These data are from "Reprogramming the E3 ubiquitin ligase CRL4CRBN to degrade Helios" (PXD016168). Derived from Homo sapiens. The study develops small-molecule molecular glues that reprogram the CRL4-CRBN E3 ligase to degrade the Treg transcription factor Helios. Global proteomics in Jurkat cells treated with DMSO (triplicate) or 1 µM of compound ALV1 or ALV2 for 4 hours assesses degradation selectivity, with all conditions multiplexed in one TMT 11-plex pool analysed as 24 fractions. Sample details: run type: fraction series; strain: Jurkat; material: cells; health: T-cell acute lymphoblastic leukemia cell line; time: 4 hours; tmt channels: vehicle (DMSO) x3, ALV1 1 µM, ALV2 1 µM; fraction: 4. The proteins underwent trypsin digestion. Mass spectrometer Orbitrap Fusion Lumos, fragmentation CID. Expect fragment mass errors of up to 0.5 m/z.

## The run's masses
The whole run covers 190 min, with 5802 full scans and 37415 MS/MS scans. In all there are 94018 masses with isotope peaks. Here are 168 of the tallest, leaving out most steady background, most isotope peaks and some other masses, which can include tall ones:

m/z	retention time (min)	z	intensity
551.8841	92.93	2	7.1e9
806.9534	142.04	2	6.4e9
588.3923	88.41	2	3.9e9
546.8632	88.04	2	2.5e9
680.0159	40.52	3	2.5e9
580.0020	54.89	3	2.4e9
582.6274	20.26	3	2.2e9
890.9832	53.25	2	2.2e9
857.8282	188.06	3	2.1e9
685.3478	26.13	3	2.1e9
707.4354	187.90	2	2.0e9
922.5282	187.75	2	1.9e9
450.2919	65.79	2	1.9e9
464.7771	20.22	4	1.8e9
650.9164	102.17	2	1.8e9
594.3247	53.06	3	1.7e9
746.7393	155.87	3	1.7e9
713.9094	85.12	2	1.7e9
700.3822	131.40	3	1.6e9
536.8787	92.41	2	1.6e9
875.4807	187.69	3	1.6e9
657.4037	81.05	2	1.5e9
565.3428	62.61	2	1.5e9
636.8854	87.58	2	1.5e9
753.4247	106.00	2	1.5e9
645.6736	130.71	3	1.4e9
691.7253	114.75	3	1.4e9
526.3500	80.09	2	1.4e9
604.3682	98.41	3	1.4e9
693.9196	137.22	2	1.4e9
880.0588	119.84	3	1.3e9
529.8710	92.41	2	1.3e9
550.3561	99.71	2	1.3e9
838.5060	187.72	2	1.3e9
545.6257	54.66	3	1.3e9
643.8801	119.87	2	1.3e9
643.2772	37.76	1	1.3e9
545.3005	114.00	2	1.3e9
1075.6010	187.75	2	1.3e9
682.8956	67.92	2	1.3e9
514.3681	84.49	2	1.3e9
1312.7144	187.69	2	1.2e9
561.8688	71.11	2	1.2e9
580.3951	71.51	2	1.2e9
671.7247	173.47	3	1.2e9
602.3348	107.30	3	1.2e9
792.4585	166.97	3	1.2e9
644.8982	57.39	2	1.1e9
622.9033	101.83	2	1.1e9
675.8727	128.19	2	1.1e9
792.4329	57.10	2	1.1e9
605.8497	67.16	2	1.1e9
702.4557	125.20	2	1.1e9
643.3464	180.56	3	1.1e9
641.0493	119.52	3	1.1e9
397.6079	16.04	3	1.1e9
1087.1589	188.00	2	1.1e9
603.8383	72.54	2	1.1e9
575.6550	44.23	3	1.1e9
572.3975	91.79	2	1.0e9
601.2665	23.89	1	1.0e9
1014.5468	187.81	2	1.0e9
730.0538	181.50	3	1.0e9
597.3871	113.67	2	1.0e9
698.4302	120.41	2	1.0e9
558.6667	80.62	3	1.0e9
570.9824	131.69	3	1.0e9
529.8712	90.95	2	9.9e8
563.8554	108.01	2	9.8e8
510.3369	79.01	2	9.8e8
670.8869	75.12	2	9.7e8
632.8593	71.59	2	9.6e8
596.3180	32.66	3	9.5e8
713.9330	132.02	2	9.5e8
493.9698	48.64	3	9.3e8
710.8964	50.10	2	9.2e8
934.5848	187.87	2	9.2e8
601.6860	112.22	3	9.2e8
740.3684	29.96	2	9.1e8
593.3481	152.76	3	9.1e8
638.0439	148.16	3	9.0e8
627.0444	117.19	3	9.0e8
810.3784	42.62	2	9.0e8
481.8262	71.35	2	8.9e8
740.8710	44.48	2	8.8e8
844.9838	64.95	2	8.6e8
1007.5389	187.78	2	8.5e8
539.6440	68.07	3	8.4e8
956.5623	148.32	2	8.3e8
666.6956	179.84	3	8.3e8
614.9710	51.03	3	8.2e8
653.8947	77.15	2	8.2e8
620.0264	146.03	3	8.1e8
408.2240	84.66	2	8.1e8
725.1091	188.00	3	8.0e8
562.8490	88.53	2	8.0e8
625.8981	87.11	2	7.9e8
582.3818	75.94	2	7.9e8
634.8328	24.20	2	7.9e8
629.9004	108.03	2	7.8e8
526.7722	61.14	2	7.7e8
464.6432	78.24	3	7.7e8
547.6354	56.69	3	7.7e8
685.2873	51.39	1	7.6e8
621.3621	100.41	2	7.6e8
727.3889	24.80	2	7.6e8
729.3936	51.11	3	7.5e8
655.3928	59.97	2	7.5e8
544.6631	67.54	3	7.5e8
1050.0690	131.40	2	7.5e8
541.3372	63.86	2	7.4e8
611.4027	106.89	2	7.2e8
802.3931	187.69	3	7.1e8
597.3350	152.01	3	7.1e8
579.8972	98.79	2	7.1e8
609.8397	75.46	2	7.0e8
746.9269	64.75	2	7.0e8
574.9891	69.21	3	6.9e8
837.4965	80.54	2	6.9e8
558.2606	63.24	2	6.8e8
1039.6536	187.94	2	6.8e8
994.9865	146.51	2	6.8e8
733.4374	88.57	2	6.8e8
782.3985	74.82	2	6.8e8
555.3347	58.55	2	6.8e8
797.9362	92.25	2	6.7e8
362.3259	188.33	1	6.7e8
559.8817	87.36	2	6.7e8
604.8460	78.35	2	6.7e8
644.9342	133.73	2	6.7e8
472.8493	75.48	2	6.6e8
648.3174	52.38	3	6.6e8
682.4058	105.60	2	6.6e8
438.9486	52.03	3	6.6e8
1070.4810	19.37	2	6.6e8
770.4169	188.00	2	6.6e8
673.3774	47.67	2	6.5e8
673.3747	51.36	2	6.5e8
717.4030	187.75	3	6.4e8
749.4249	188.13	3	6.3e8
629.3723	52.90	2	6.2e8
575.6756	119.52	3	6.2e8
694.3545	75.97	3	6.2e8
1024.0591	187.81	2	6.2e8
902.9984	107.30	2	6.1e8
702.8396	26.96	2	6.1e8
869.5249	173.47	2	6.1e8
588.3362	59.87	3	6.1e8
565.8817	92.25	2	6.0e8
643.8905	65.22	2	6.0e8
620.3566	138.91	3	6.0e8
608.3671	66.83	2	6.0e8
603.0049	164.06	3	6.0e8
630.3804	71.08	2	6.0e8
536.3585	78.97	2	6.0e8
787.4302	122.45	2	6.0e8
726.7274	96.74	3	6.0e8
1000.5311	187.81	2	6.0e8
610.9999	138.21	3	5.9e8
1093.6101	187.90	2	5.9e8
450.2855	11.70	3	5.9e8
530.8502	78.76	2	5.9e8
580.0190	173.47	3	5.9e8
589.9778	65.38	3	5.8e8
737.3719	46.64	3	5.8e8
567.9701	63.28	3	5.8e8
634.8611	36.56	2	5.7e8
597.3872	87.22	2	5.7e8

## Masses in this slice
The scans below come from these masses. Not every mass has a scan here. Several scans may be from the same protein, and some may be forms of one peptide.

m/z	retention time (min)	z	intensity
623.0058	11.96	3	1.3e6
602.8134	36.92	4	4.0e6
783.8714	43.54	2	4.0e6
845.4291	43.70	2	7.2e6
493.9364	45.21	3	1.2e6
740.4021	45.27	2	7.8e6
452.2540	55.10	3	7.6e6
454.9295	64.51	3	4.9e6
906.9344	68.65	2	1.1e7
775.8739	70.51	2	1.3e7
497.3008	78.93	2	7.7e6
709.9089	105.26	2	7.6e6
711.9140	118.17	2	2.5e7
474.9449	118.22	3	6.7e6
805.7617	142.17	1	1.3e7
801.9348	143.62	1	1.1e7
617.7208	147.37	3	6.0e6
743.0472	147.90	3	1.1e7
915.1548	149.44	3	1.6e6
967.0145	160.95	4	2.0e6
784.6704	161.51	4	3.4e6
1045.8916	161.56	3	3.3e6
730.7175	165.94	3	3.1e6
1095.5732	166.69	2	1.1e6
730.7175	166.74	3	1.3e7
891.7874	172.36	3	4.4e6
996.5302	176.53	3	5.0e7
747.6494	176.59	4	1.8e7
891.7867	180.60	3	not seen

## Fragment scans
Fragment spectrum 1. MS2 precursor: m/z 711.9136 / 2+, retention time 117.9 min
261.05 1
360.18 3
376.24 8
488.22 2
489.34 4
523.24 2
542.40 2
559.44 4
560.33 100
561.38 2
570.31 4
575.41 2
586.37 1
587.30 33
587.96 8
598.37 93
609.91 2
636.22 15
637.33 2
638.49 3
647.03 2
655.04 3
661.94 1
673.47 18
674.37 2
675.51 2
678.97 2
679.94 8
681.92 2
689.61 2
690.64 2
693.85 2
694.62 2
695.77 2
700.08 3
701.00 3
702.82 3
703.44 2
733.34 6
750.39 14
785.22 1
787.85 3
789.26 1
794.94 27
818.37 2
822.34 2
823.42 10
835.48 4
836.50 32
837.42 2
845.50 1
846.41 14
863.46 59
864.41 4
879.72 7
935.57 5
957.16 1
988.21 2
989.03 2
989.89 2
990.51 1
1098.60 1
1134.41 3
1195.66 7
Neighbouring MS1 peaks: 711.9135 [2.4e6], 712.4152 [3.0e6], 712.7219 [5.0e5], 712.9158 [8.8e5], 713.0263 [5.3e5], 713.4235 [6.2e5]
Peptide call: NLPYVYIPSK[+229.1629] [99%]
Source protein: H/ACA ribonucleoprotein complex subunit 2 (NHP2, Q9NX24)
Identified fragments: y1 (376.24), y3 (560.33), y4 (673.47), y5 (836.50), y6 (935.57), y8 (1195.66), y8^2 (598.37), y9^2 (655.04), b4 (488.22), b5 (587.30), b6 (750.39), b7 (863.46), b5-17 (570.31), b6-17 (733.34), b7-17 (846.41), a7 (835.48), p-18^2 (702.82), y3+i (561.38), y4+i (674.37), y5+i (837.42), b7+i (864.41)

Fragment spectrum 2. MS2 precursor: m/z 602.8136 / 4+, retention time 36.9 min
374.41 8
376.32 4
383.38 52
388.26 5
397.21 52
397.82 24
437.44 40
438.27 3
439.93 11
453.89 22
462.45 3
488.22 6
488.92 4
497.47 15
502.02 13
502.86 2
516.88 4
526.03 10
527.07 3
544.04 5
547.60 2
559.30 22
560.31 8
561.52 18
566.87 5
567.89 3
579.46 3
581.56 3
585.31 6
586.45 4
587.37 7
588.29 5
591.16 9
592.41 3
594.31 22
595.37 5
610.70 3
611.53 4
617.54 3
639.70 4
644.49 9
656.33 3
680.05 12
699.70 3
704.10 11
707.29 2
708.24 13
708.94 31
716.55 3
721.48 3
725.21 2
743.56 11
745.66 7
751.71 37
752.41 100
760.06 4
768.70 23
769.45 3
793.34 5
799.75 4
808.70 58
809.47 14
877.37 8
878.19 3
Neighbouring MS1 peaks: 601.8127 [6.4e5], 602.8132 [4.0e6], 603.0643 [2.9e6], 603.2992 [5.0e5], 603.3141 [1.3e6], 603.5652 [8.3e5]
Peptide call: [+229.1629]-SQGGPHLSGAVGEEIRPSMNR [99%]
Source protein: GRB2-related adapter protein 2 (GRAP2, O75791)
Identified fragments: y7^2 (437.44), y11^2 (644.49), y12^2 (680.05), y13^2 (708.24), y14^2 (751.71), y15^2 (808.70), y16^2 (877.37), b4 (559.30), b5 (656.33), b6 (793.34), b8^2 (497.47), b9^2 (526.03), b10^2 (561.52), b13^2 (704.10), b14^2 (768.70), b6^2 or y10^3 (397.21), b7^2 or y12^3 (453.89), b4+i (560.31)

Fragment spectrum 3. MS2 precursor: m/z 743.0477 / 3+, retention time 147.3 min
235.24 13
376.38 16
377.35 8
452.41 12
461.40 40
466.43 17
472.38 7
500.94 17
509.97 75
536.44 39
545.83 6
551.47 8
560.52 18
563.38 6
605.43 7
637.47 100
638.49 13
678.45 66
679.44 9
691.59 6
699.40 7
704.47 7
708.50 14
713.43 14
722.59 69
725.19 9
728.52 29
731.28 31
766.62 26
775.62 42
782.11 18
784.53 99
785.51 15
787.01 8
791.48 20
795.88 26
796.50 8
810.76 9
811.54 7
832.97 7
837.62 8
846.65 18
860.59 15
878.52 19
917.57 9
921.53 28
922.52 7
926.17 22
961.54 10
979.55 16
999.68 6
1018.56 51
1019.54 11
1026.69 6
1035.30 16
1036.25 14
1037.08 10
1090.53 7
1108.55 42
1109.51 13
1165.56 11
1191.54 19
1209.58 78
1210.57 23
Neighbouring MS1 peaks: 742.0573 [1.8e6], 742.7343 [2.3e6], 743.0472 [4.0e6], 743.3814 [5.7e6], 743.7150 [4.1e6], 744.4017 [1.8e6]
Peptide call: [+229.1629]-FWDLSTETPHFTC[+57.0215]K[+229.1629] [99%]
Source protein: Notchless protein homolog 1 (NLE1, Q9NVX2)
Identified fragments: y1 (376.38), y2 (536.44), y3 (637.47), y4 (784.53), y5 (921.53), y5^2 (461.40), y6 (1018.56), y6^2 (509.97), y7^2 (560.52), y11^2 (775.62), y12^2 (832.97), y13^2 (926.17), b2 (563.38), b3 (678.45), b4 (791.48), b5 (878.52), b6 (979.55), b7 (1108.55), b8 (1209.58), b8^2 (605.43), b10^2 (722.59), b11^2 (795.88), b12^2 (846.65), y7-18^2 (551.47), b5-18 (860.59), b6-18 (961.54), b7-18 (1090.53), b7-18^2 (545.83), b8-18 (1191.54), b10-18^2 (713.43), b11-18^2 (787.01), b12-18^2 (837.62), y11-18^2 or y4-18 (766.62), y3+i (638.49), b3+i (679.44), y4+i (785.51), y5+i (922.52), y6+i (1019.54), b7+i (1109.51), b8+i (1210.57)

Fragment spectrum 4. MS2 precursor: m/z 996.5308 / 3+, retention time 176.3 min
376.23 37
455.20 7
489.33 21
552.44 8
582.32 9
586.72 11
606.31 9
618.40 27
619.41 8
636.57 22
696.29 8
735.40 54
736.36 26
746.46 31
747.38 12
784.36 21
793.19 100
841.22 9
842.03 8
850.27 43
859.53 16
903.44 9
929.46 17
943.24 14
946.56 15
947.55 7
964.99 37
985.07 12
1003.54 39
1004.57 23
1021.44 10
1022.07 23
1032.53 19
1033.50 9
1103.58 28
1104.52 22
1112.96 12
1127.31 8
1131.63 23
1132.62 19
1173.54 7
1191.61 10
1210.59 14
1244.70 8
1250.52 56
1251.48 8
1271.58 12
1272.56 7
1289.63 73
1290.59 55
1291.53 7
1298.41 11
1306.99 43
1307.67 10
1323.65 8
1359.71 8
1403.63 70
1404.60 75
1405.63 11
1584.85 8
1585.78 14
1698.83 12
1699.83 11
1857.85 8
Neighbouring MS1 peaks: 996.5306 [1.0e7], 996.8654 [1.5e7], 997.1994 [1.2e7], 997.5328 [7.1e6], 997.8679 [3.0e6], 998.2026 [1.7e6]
Peptide call: [+229.1629]-TGAFEPAEASVNPQDLQGSLQELK[+229.1629] [99%]
Source protein: Notchless protein homolog 1 (NLE1, Q9NVX2)
Identified fragments: y1 (376.23), y2 (489.33), y3 (618.40), y4 (746.46), y5 (859.53), y6 (946.56), y7 (1003.54), y8 (1131.63), y9 (1244.70), y10 (1359.71), y12 (1584.85), y12^2 (793.19), y13 (1698.83), y13^2 (850.27), y15^2 (943.24), y19^2 (1127.31), y20^2 (1191.61), b4 (606.31), b5 (735.40), b7 (903.44), b8 (1032.53), b9 (1103.58), b9^2 (552.44), b11 (1289.63), b12 (1403.63), b18^2 (1021.44), b22^2 (1250.52), b23^2 (1306.99), b10-17 (1173.54), b11-18 (1271.58), b16^2 or y6-17 (929.46), y3+i (619.41), b5+i (736.36), y4+i (747.38), y6+i (947.55), y7+i (1004.57), b8+i (1033.50), b9+i (1104.52), y8+i (1132.62), b11-18+i (1272.56), b11+i (1290.59), b12+i (1404.60), y13+i (1699.83)

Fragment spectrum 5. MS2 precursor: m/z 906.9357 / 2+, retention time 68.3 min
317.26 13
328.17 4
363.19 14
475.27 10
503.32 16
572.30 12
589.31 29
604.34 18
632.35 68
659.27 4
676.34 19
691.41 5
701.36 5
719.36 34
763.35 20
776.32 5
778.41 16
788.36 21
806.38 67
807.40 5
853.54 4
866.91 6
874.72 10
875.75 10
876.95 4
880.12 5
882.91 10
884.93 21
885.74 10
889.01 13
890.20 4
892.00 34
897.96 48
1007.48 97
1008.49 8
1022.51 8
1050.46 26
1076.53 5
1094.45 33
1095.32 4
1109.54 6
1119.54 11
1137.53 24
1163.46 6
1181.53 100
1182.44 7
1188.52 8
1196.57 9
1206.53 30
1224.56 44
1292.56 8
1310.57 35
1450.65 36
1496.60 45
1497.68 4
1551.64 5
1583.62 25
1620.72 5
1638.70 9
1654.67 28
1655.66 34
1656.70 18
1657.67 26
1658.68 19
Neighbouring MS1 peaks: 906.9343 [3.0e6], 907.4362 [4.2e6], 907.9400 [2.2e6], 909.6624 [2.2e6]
Peptide call: [+229.1629]-SWESSPFSSPETSR [99%]
Source protein: Mitochondrial fission regulator 2 (MTFR2, Q6P444)
Identified fragments: y3 (363.19), y5 (589.31), y6 (676.34), y7 (763.35), y9 (1007.48), y10 (1094.45), y11 (1181.53), y12 (1310.57), y13 (1496.60), b1 (317.26), b2 (503.32), b3 (632.35), b4 (719.36), b5 (806.38), b7 (1050.46), b8 (1137.53), b9 (1224.56), b11 (1450.65), b12 (1551.64), b13 (1638.70), y5-17 (572.30), y6-17 (659.27), y10-18 (1076.53), y11-18 (1163.46), y12-18 (1292.56), b4-18 (701.36), b5-18 (788.36), b8-18 (1119.54), b9-18 (1206.53), b13-18 (1620.72), a2 (475.27), a3 (604.34), a4 (691.41), a5 (778.41), a7 (1022.51), a8 (1109.54), a9 (1196.57), p-18^2 (897.96), b5+i (807.40), y9+i (1008.49), y10+i (1095.32), y11+i (1182.44), y13+i (1497.68)

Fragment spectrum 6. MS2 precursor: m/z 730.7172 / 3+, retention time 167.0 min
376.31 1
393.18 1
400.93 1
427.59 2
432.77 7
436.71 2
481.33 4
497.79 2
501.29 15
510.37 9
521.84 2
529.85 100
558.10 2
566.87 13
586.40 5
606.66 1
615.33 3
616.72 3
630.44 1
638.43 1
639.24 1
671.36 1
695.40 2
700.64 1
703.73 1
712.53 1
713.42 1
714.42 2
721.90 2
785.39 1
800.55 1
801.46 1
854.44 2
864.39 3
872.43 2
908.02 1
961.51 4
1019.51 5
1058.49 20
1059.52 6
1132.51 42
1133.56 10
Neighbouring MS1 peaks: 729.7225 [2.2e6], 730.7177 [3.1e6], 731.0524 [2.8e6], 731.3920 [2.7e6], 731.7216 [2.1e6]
Peptide call: [+229.1629]-SAPWNSFLPPPPPM[+15.9949]PGPR [90%]
Source protein: Survival motor neuron protein (SMN1, Q16637)
Identified fragments: y8 (864.39), y8^2 (432.77), y9 (961.51), y9^2 (481.33), y10 (1058.49), y10^2 (529.85), y11^2 (586.40), b6^2 (436.71), b7 (1019.51), b7^2 (510.37), b8 (1132.51), b8^2 (566.87), b9^2 (615.33), b6-18 (854.44), y10+i (1059.52), b8+i (1133.56)

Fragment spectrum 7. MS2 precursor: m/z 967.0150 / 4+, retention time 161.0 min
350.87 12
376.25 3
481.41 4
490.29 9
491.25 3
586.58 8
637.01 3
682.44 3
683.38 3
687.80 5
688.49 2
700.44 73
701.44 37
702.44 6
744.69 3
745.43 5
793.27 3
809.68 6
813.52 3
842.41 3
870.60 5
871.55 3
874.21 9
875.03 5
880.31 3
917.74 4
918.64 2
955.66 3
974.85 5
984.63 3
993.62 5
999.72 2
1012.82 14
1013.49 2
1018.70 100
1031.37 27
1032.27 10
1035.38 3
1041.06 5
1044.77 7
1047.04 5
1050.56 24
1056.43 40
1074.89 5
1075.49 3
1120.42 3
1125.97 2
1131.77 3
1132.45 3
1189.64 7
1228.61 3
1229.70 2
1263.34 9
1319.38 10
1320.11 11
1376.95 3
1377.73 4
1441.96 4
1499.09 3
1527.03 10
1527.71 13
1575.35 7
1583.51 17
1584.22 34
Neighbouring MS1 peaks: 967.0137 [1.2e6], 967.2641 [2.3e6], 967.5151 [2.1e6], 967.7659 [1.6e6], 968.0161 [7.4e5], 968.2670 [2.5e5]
Peptide call: [+229.1629]-K[+229.1629]VTSSPITSEEESNLSNDFIDENGLPINK[+229.1629] [99%]
Source protein: Nucleosome-remodeling factor subunit BPTF (BPTF, Q12830)
Identified fragments: y1 (376.25), y2 (490.29), y4 (700.44), y4^2 (350.87), y5 (813.52), y6 (870.60), y7 (984.63), y9 (1228.61), b5^2 (481.41), b8^2 (637.01), b11^2 (809.68), b12^2 (874.21), b15^2 (1031.37), b17^2 (1131.77), b20^2 (1319.38), b21^2 (1376.95), b24^2 (1527.03), b25^2 (1583.51), y4-18 (682.44), y4-17 (683.38), y2+i (491.25), y4+i (701.44), y6+i (871.55), y9+i (1229.70)

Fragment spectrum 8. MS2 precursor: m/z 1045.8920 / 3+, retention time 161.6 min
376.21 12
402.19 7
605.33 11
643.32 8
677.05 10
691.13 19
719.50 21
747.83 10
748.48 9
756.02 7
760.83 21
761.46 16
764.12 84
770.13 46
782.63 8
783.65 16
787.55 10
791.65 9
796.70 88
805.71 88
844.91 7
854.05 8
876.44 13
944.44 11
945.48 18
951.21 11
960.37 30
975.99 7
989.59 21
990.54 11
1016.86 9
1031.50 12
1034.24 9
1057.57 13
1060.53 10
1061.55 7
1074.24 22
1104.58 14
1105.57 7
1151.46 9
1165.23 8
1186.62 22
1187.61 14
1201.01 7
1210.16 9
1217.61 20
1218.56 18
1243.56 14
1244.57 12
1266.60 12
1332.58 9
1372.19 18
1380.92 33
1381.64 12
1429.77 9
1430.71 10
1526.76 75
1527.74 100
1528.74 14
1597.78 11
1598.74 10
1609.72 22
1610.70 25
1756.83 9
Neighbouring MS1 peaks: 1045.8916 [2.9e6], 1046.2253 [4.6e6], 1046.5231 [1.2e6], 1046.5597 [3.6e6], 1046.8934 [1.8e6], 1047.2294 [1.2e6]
Peptide call: [+229.1629]-GDLQSTLLEGHGTAPPDLDLSAINDK[+229.1629] [99%]
Source protein: HAUS augmin-like complex subunit 8 (HAUS8, Q9BT25)
Identified fragments: y1 (376.21), y3 (605.33), y6 (876.44), y7 (989.59), y8 (1104.58), y9 (1217.61), y10 (1332.58), y11 (1429.77), y12 (1526.76), y12^2 (764.12), y13 (1597.78), y17^2 (975.99), b2 (402.19), b4 (643.32), b7 (944.44), b8 (1057.57), b9 (1186.62), b10 (1243.56), b11^2 (691.13), b12^2 (719.50), b13^2 (770.13), b14 (1609.72), b14^2 (805.71), b15^2 (854.05), b17^2 (960.37), b18^2 (1016.86), b19^2 (1074.24), b23^2 (1266.60), b25^2 (1380.92), b13-18^2 (760.83), b15-18^2 (844.91), b21-18^2 (1165.23), y18-17^2 or y18-18^2 (1031.50), b25-17^2 or b25-18^2 (1372.19), y7+i (990.54), y8+i (1105.57), b9+i (1187.61), y9+i (1218.56), b10+i (1244.57), y13+i (1598.74), b14+i (1610.70)

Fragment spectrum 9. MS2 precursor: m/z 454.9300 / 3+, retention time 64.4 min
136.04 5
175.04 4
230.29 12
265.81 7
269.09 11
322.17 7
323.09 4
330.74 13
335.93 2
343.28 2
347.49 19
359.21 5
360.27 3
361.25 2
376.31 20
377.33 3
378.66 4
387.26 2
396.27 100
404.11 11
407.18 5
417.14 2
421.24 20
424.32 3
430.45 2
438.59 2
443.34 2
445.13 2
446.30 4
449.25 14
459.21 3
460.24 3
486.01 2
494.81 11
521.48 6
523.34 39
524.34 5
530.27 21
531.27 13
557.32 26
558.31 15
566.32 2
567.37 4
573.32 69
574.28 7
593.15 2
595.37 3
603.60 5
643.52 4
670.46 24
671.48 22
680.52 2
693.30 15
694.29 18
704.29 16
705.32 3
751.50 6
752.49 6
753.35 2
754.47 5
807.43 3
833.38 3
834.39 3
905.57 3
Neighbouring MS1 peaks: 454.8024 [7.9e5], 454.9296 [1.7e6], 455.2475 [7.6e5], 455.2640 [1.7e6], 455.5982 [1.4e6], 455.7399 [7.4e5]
Peptide call: [+229.1629]-EVVLYAHFR [99%]
Source protein: Cytoplasmic tRNA 2-thiolation protein 1 (CTU1, Q7Z7A3)
Identified fragments: y1 (175.04), y2 (322.17), y3 (459.21), y3^2 (230.29), y4 (530.27), y4^2 (265.81), y5 (693.30), y5^2 (347.49), y6^2 (404.11), y7 (905.57), b1 (359.21), b3 (557.32), b4 (670.46), b7^2 (521.48), p-18^3 (449.25), Y immonium (136.04)

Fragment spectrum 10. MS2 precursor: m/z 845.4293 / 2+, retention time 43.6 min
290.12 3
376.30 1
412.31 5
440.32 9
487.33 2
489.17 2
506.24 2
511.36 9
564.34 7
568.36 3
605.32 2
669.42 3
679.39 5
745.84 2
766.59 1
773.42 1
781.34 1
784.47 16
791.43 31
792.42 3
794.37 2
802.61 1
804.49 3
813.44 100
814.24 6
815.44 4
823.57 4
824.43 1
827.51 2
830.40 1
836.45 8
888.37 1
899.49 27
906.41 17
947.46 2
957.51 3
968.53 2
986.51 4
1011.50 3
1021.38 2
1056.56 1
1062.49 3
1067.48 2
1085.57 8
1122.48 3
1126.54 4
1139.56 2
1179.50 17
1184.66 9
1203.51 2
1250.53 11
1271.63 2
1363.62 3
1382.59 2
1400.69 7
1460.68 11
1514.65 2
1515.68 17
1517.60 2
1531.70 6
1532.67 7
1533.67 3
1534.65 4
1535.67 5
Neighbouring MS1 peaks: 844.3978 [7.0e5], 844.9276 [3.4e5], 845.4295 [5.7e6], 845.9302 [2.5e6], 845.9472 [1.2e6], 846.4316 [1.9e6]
Peptide call: [+229.1629]-PLAGTDDSVVSEDR [99%]
Source protein: Zinc transporter ZIP10 (SLC39A10, Q9ULF5)
Identified fragments: y2 (290.12), y4 (506.24), y5 (605.32), y7 (791.43), y8 (906.41), y9 (1021.38), y10 (1122.48), y11 (1179.50), y12 (1250.53), y13 (1363.62), b2 (440.32), b3 (511.36), b4 (568.36), b5 (669.42), b6 (784.47), b7 (899.49), b8 (986.51), b9 (1085.57), b10 (1184.66), b11 (1271.63), b12 (1400.69), b13 (1515.68), y7-18 (773.42), y8-18 (888.37), b8-18 (968.53), b12-18 (1382.59), a2 (412.31), p-18^2 (836.45), y7+i (792.42)

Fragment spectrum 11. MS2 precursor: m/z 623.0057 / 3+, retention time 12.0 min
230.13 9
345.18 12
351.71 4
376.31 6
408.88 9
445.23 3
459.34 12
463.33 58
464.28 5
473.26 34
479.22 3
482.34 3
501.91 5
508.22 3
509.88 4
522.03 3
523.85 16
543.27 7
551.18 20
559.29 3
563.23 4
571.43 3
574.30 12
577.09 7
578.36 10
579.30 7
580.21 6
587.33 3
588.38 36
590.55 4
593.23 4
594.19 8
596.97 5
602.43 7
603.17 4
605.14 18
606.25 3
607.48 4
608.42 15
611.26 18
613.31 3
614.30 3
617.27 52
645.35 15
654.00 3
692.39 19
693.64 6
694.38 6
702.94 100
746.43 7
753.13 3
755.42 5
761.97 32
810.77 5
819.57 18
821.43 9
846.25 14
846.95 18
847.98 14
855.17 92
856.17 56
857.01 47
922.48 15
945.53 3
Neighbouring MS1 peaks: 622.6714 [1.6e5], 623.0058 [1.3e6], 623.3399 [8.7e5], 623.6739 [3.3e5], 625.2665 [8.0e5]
Peptide call: [+229.1629]-DK[+229.1629]NETENDSK[+229.1629] [99%]
Source protein: Nucleosome-remodeling factor subunit BPTF (BPTF, Q12830)
Identified fragments: y1 (376.31), y2 (463.33), y3 (578.36), y4 (692.39), y5 (821.43), y6 (922.48), y9^2 (761.97), b1 (345.18), b2^2 (351.71), b3^2 (408.88), b4 (945.53), b4^2 (473.26), b5^2 (523.85), b6^2 (588.38), b7^2 (645.35), b8^2 (702.94), b9^2 (746.43), y8-18^2 (574.30), p-18^3 (617.27), y2+i (464.28)

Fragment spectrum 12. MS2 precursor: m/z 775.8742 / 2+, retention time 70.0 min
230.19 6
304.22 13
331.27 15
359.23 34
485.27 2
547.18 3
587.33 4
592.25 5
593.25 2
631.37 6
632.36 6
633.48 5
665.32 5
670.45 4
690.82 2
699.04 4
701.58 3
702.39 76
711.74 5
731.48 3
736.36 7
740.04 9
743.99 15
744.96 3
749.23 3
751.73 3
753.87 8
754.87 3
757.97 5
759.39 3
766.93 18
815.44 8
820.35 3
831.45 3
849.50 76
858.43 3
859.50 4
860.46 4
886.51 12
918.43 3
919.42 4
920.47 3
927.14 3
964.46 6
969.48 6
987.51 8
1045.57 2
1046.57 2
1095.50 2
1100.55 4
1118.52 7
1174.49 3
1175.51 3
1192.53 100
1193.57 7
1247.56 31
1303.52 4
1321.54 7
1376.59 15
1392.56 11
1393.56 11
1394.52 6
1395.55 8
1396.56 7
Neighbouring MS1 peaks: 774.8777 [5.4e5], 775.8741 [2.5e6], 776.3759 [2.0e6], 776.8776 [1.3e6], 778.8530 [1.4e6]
Peptide call: [+229.1629]-EPMDLATMEER [99%]
Source protein: Nucleosome-remodeling factor subunit BPTF (BPTF, Q12830)
Identified fragments: y2 (304.22), y5 (665.32), y6 (736.36), y7 (849.50), y8 (964.46), y9 (1095.50), y10 (1192.53), b1 (359.23), b3 (587.33), b4 (702.39), b5 (815.44), b6 (886.51), b7 (987.51), b8 (1118.52), b9 (1247.56), b10 (1376.59), y4-17 (547.18), y7-18 (831.45), y10-18 (1174.49), b7-18 (969.48), b8-18 (1100.55), a1 (331.27), p-18^2 (766.93), y10+i (1193.57)

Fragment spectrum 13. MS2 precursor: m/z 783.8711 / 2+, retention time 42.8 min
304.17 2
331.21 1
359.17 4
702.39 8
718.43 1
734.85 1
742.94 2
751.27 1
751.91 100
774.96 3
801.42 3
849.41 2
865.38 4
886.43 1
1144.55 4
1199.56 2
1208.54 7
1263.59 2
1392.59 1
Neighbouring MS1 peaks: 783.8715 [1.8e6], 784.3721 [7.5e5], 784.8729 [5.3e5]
Compared with scan 12, this peptide measures about 15.99 Da heavier. Recurring here: scan 12's b1, b4, b6 and y2. Shifted by that mass: scan 12's b9 to 1263.59, b10 to 1392.59, y7 to 865.38, y10 to 1208.54.
Peptide call: [+229.1629]-EPMDLATM[+15.9949]EER [95%]
Source protein: Nucleosome-remodeling factor subunit BPTF (BPTF, Q12830)
Identified fragments: y2 (304.17), y7 (865.38), y10 (1208.54), b1 (359.17), b4 (702.39), b6 (886.43), b9 (1263.59), b10 (1392.59), a1 (331.21), p-18^2 (774.96)

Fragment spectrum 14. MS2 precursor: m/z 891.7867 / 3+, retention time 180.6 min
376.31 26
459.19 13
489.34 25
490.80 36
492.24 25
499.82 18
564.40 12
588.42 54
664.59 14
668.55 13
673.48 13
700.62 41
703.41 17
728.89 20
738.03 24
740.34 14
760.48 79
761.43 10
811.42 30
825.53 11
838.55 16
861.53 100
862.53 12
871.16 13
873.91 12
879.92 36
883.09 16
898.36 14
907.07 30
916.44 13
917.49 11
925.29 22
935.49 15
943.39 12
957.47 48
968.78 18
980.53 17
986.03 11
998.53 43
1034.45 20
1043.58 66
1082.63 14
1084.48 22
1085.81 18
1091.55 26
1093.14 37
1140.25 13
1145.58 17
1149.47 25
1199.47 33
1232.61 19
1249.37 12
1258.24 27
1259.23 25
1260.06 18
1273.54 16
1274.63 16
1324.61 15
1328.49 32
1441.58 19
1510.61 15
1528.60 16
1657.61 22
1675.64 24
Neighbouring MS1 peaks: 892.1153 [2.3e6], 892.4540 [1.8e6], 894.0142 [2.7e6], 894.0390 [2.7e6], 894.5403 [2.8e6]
Peptide call: [+229.1629]-FDFTASGEDELSFHTGDVLK[+229.1629] [99%]
Source protein: GRB2-related adapter protein 2 (GRAP2, O75791)
Identified fragments: y1 (376.31), y2 (489.34), y3 (588.42), y4 (703.41), y5 (760.48), y6 (861.53), y7 (998.53), y7^2 (499.82), y8 (1145.58), y9 (1232.61), y10^2 (673.48), y11^2 (738.03), y18^2 (1091.55), b2 (492.24), b4 (740.34), b5 (811.42), b8 (1084.48), b9 (1199.47), b10 (1328.49), b11 (1441.58), b12 (1528.60), b13 (1675.64), b13^2 (838.55), b14^2 (907.07), b15^2 (957.47), b16^2 (986.03), b17^2 (1043.58), b18^2 (1093.14), y7-18 (980.53), y11-18^2 (728.89), y18-18^2 (1082.63), b17-18^2 (1034.45), y10-18^2 or b10^2 (664.59), b19^2 or y19^2 (1149.47), y5+i (761.43), y6+i (862.53)

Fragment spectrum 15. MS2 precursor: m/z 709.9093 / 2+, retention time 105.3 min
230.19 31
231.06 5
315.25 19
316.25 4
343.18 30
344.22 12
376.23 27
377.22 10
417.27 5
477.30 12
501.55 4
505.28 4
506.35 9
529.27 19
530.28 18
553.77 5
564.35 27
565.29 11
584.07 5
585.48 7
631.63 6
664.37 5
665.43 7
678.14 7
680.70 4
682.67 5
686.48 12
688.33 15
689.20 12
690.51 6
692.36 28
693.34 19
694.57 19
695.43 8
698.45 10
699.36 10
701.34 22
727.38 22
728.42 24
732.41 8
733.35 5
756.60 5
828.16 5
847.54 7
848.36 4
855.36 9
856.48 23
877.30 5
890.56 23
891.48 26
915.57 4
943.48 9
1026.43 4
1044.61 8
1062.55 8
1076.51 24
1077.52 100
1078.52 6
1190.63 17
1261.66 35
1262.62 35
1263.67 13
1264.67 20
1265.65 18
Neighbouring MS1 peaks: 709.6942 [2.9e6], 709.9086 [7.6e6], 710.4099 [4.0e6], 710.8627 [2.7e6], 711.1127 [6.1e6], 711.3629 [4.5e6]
Peptide call: [+229.1629]-IWYYSTK[+229.1629] [99%]
Source protein: Nucleosome-remodeling factor subunit BPTF (BPTF, Q12830)
Identified fragments: y1 (376.23), y2 (477.30), y3 (564.35), y4 (727.38), y5 (890.56), y6 (1076.51), b1 (343.18), b2 (529.27), b3 (692.36), b4 (855.36), b6-17 (1026.43), a1 (315.25), a3 (664.37), y3+i (565.29)

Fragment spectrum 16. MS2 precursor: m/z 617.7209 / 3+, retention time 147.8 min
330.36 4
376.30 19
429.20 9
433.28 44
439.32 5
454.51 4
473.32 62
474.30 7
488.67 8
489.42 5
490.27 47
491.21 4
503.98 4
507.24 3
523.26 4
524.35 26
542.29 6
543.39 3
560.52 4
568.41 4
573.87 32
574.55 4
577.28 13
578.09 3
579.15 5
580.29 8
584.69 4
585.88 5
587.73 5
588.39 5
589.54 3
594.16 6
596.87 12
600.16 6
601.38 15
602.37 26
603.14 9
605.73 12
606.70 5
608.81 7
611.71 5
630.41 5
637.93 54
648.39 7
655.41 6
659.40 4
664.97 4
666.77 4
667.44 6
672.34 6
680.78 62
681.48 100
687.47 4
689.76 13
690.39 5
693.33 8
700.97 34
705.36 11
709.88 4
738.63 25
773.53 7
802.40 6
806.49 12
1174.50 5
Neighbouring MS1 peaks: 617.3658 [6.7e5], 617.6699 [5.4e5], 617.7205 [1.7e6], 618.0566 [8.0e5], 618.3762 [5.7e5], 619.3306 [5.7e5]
Peptide call: [+229.1629]-LLPPGAVVAVGASGGK[+229.1629] [90%]
Source protein: Cytoplasmic tRNA 2-thiolation protein 1 (CTU1, Q7Z7A3)
Identified fragments: y1 (376.30), y2 (433.28), y3 (490.27), y4 (577.28), y5 (648.39), y6 (705.36), y12^2 (601.38), b9^2 (524.35), b10^2 (573.87), b11^2 (602.37), b12^2 (637.93), b13^2 (681.48), b14^2 (709.88), b15^2 (738.63), y5-18 (630.41), y8-18^2 (429.20), b14-18^2 (700.97), y3+i (491.21), y4+i (578.09)

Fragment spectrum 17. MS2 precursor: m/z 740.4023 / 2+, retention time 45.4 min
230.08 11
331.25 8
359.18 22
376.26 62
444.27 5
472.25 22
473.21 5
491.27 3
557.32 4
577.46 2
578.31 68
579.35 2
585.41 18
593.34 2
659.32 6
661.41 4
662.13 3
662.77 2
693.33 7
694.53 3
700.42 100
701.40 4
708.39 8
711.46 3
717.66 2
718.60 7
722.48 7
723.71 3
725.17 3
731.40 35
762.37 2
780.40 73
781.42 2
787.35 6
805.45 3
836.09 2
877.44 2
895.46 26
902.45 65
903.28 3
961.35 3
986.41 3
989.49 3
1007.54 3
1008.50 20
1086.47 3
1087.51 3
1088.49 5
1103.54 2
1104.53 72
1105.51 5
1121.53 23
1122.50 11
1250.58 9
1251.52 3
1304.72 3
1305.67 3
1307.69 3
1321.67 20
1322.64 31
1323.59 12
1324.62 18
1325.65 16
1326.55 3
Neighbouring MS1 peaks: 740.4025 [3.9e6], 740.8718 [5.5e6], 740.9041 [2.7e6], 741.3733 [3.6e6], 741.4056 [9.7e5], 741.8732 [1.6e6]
Peptide call: [+229.1629]-ELLDSDSDK[+229.1629] [99%]
Source protein: Nucleosome-remodeling factor subunit BPTF (BPTF, Q12830)
Identified fragments: y1 (376.26), y2 (491.27), y3 (578.31), y4 (693.33), y5 (780.40), y6 (895.46), y7 (1008.50), y8 (1121.53), b1 (359.18), b2 (472.25), b3 (585.41), b4 (700.42), b5 (787.35), b6 (902.45), b7 (989.49), b8 (1104.53), y5-18 (762.37), y6-18 (877.44), y8-18 (1103.54), b8-18 (1086.47), a1 (331.25), a2 (444.27), a3 (557.32), p-18^2 (731.40), y3+i (579.35), b4+i (701.40), y5+i (781.42), b6+i (903.28), b8+i (1105.51), y8+i (1122.50)

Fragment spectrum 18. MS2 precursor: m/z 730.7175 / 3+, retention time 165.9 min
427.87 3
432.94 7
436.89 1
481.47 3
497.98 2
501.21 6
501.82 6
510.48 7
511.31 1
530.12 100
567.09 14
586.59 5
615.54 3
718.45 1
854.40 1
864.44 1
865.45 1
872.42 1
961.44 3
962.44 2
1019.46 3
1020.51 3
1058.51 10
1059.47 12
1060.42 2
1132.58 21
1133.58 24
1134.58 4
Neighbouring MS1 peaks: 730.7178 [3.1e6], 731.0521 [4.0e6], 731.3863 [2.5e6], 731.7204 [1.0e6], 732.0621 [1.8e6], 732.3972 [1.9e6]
The same precursor as scan 6. The peaks in common include scan 6's b9^2, y8, y8^2, y9, y9^2, y10, y10^2 and y11^2.
Peptide call: [+229.1629]-SAPWNSFLPPPPPM[+15.9949]PGPR [90%]
Source protein: Survival motor neuron protein (SMN1, Q16637)
Identified fragments: y8 (864.44), y8^2 (432.94), y9 (961.44), y9^2 (481.47), y10 (1058.51), y10^2 (530.12), y11^2 (586.59), b6 (872.42), b7 (1019.46), b8 (1132.58), b8^2 (567.09), b9^2 (615.54)

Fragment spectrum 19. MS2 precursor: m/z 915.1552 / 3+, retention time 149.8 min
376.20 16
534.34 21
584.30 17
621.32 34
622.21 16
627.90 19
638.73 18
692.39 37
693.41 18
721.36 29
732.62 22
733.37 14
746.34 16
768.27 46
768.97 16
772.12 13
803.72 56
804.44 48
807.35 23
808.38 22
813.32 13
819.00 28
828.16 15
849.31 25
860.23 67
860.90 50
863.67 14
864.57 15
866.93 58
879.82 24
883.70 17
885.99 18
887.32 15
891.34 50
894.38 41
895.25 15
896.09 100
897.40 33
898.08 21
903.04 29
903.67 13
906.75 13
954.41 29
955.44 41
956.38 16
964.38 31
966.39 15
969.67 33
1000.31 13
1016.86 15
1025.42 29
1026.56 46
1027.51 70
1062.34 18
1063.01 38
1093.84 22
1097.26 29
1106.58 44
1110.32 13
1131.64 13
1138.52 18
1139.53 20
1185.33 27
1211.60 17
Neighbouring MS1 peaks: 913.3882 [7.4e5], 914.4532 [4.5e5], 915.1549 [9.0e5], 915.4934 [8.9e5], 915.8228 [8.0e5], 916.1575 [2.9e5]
Peptide call: [+229.1629]-AANM[+15.9949]IPAHDSPLAALAFDASGTK[+229.1629] [99%]
Source protein: WD repeat domain phosphoinositide-interacting protein 2 (WIPI2, Q9Y4P8)
Identified fragments: y1 (376.20), y3 (534.34), y4 (621.32), y5 (692.39), y6 (807.35), y7 (954.41), y8 (1025.42), y9 (1138.52), b5 (746.34), b12^2 (732.62), b13^2 (768.27), b14^2 (803.72), b15^2 (860.23), b18^2 (1026.56), b19^2 (1062.34), y4+i (622.21), y5+i (693.41)

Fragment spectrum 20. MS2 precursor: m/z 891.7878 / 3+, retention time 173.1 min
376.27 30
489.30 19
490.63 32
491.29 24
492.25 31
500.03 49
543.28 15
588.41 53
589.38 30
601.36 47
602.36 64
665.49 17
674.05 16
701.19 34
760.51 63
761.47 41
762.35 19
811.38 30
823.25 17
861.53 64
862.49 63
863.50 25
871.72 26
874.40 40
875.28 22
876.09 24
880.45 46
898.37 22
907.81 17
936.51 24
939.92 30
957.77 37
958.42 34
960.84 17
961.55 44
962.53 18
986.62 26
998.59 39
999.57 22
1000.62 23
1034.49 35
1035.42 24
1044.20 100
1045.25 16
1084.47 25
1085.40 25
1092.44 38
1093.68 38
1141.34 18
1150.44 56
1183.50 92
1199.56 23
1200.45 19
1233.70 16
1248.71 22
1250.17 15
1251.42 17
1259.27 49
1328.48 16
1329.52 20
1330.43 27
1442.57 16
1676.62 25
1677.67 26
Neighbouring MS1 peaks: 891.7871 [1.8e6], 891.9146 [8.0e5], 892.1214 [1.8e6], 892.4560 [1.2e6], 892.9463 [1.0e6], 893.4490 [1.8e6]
Same precursor as scan 14, but 7 min earlier. Recurring here: scan 14's b15^2, y1, y2, y3, y5, y6, y7 and y7^2.
Peptide call: [+229.1629]-FDFTASGEDELSFHTGDVLK[+229.1629] [99%]
Source protein: GRB2-related adapter protein 2 (GRAP2, O75791)
Identified fragments: y1 (376.27), y2 (489.30), y3 (588.41), y5 (760.51), y6 (861.53), y7 (998.59), y7^2 (500.03), b2 (492.25), b5 (811.38), b6 (898.37), b8 (1084.47), b9 (1199.56), b10 (1328.48), b15^2 (957.77), b6-18 (880.45), b17-18^2 (1034.49), y7+i (999.57), b9+i (1200.45)

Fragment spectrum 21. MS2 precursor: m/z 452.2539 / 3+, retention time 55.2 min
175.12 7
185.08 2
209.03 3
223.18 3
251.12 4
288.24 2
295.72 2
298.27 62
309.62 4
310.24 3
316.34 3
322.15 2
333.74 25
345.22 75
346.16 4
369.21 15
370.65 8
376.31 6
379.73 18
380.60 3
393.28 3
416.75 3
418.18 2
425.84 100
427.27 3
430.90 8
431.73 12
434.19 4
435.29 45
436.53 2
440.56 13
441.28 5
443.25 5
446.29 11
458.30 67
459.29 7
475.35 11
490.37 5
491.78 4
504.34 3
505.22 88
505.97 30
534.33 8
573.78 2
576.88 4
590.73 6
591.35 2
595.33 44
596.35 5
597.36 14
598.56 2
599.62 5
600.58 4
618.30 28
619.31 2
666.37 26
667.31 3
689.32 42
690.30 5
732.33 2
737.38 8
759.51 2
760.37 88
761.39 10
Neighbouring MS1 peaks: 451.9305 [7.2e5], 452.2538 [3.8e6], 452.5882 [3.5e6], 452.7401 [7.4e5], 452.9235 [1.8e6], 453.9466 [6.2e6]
Peptide call: [+229.1629]-C[+57.0215]DLAAHLGLR [99%]
Source protein: Microtubule cross-linking factor 1 (MTCL1, Q9Y4B5)
Identified fragments: y1 (175.12), y2 (288.24), y3 (345.22), y4 (458.30), y5 (595.33), y5^2 (298.27), y6 (666.37), y6^2 (333.74), y7 (737.38), y7^2 (369.21), y8^2 (425.84), b2 (505.22), b3 (618.30), b4 (689.32), b5 (760.37), b7^2 (505.97), b8^2 (534.33), y4-17 (441.28), p-18^3 (446.29), y4+i (459.29), y5+i (596.35), b3+i (619.31), y6+i (667.31), b4+i (690.30), b5+i (761.39)

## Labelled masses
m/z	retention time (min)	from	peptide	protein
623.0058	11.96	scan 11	[+229.1629]-DK[+229.1629]NETENDSK[+229.1629]	BPTF
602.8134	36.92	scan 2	[+229.1629]-SQGGPHLSGAVGEEIRPSMNR	GRAP2
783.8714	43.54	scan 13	[+229.1629]-EPMDLATM[+15.9949]EER	BPTF
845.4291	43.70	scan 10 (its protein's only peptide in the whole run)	[+229.1629]-PLAGTDDSVVSEDR	SLC39A10 (rests on one peptide)
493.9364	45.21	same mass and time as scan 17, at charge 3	[+229.1629]-ELLDSDSDK[+229.1629]	BPTF
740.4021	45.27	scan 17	[+229.1629]-ELLDSDSDK[+229.1629]	BPTF
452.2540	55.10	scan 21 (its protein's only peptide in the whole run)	[+229.1629]-C[+57.0215]DLAAHLGLR	MTCL1 (rests on one peptide)
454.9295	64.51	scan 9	[+229.1629]-EVVLYAHFR	CTU1
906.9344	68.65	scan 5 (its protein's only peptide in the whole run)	[+229.1629]-SWESSPFSSPETSR	MTFR2 (rests on one peptide)
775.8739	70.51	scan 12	[+229.1629]-EPMDLATMEER	BPTF
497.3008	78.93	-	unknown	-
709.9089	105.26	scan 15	[+229.1629]-IWYYSTK[+229.1629]	BPTF
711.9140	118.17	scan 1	NLPYVYIPSK[+229.1629]	NHP2
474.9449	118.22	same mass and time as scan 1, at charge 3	NLPYVYIPSK[+229.1629]	NHP2
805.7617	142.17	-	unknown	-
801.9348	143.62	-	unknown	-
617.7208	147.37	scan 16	[+229.1629]-LLPPGAVVAVGASGGK[+229.1629]	CTU1
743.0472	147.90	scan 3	[+229.1629]-FWDLSTETPHFTC[+57.0215]K[+229.1629]	NLE1
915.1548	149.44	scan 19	[+229.1629]-AANM[+15.9949]IPAHDSPLAALAFDASGTK[+229.1629]	WIPI2
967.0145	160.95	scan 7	[+229.1629]-K[+229.1629]VTSSPITSEEESNLSNDFIDENGLPINK[+229.1629]	BPTF
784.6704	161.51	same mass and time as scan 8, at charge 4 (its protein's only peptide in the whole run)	[+229.1629]-GDLQSTLLEGHGTAPPDLDLSAINDK[+229.1629]	HAUS8 (rests on one peptide)
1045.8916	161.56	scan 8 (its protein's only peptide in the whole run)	[+229.1629]-GDLQSTLLEGHGTAPPDLDLSAINDK[+229.1629]	HAUS8 (rests on one peptide)
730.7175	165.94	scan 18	[+229.1629]-SAPWNSFLPPPPPM[+15.9949]PGPR	SMN1
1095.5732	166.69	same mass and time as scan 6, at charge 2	[+229.1629]-SAPWNSFLPPPPPM[+15.9949]PGPR	SMN1
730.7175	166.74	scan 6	[+229.1629]-SAPWNSFLPPPPPM[+15.9949]PGPR	SMN1
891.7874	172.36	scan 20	[+229.1629]-FDFTASGEDELSFHTGDVLK[+229.1629]	GRAP2
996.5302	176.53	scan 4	[+229.1629]-TGAFEPAEASVNPQDLQGSLQELK[+229.1629]	NLE1
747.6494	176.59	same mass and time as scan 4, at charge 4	[+229.1629]-TGAFEPAEASVNPQDLQGSLQELK[+229.1629]	NLE1
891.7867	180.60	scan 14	[+229.1629]-FDFTASGEDELSFHTGDVLK[+229.1629]	GRAP2

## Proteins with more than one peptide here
- Scans 2, 14 and 20: 2 peptides of GRB2-related adapter protein 2 (GRAP2, O75791). These scans cover residues 7-26 and 164-184 of its 330 residues.
- Scans 3 and 4: 2 peptides of Notchless protein homolog 1 (NLE1, Q9NVX2). These scans cover residues 140-153 and 303-326 of its 485 residues.
- Scans 7, 11, 12, 13, 15 and 17: 5 peptides of Nucleosome-remodeling factor subunit BPTF (BPTF, Q12830). These scans cover residues 491-497, 579-588, 1127-1135, 1669-1697 and 2970-2980 of its 3046 residues.
- Scans 9 and 16: 2 peptides of Cytoplasmic tRNA 2-thiolation protein 1 (CTU1, Q7Z7A3). These scans cover residues 47-62 and 220-228 of its 348 residues.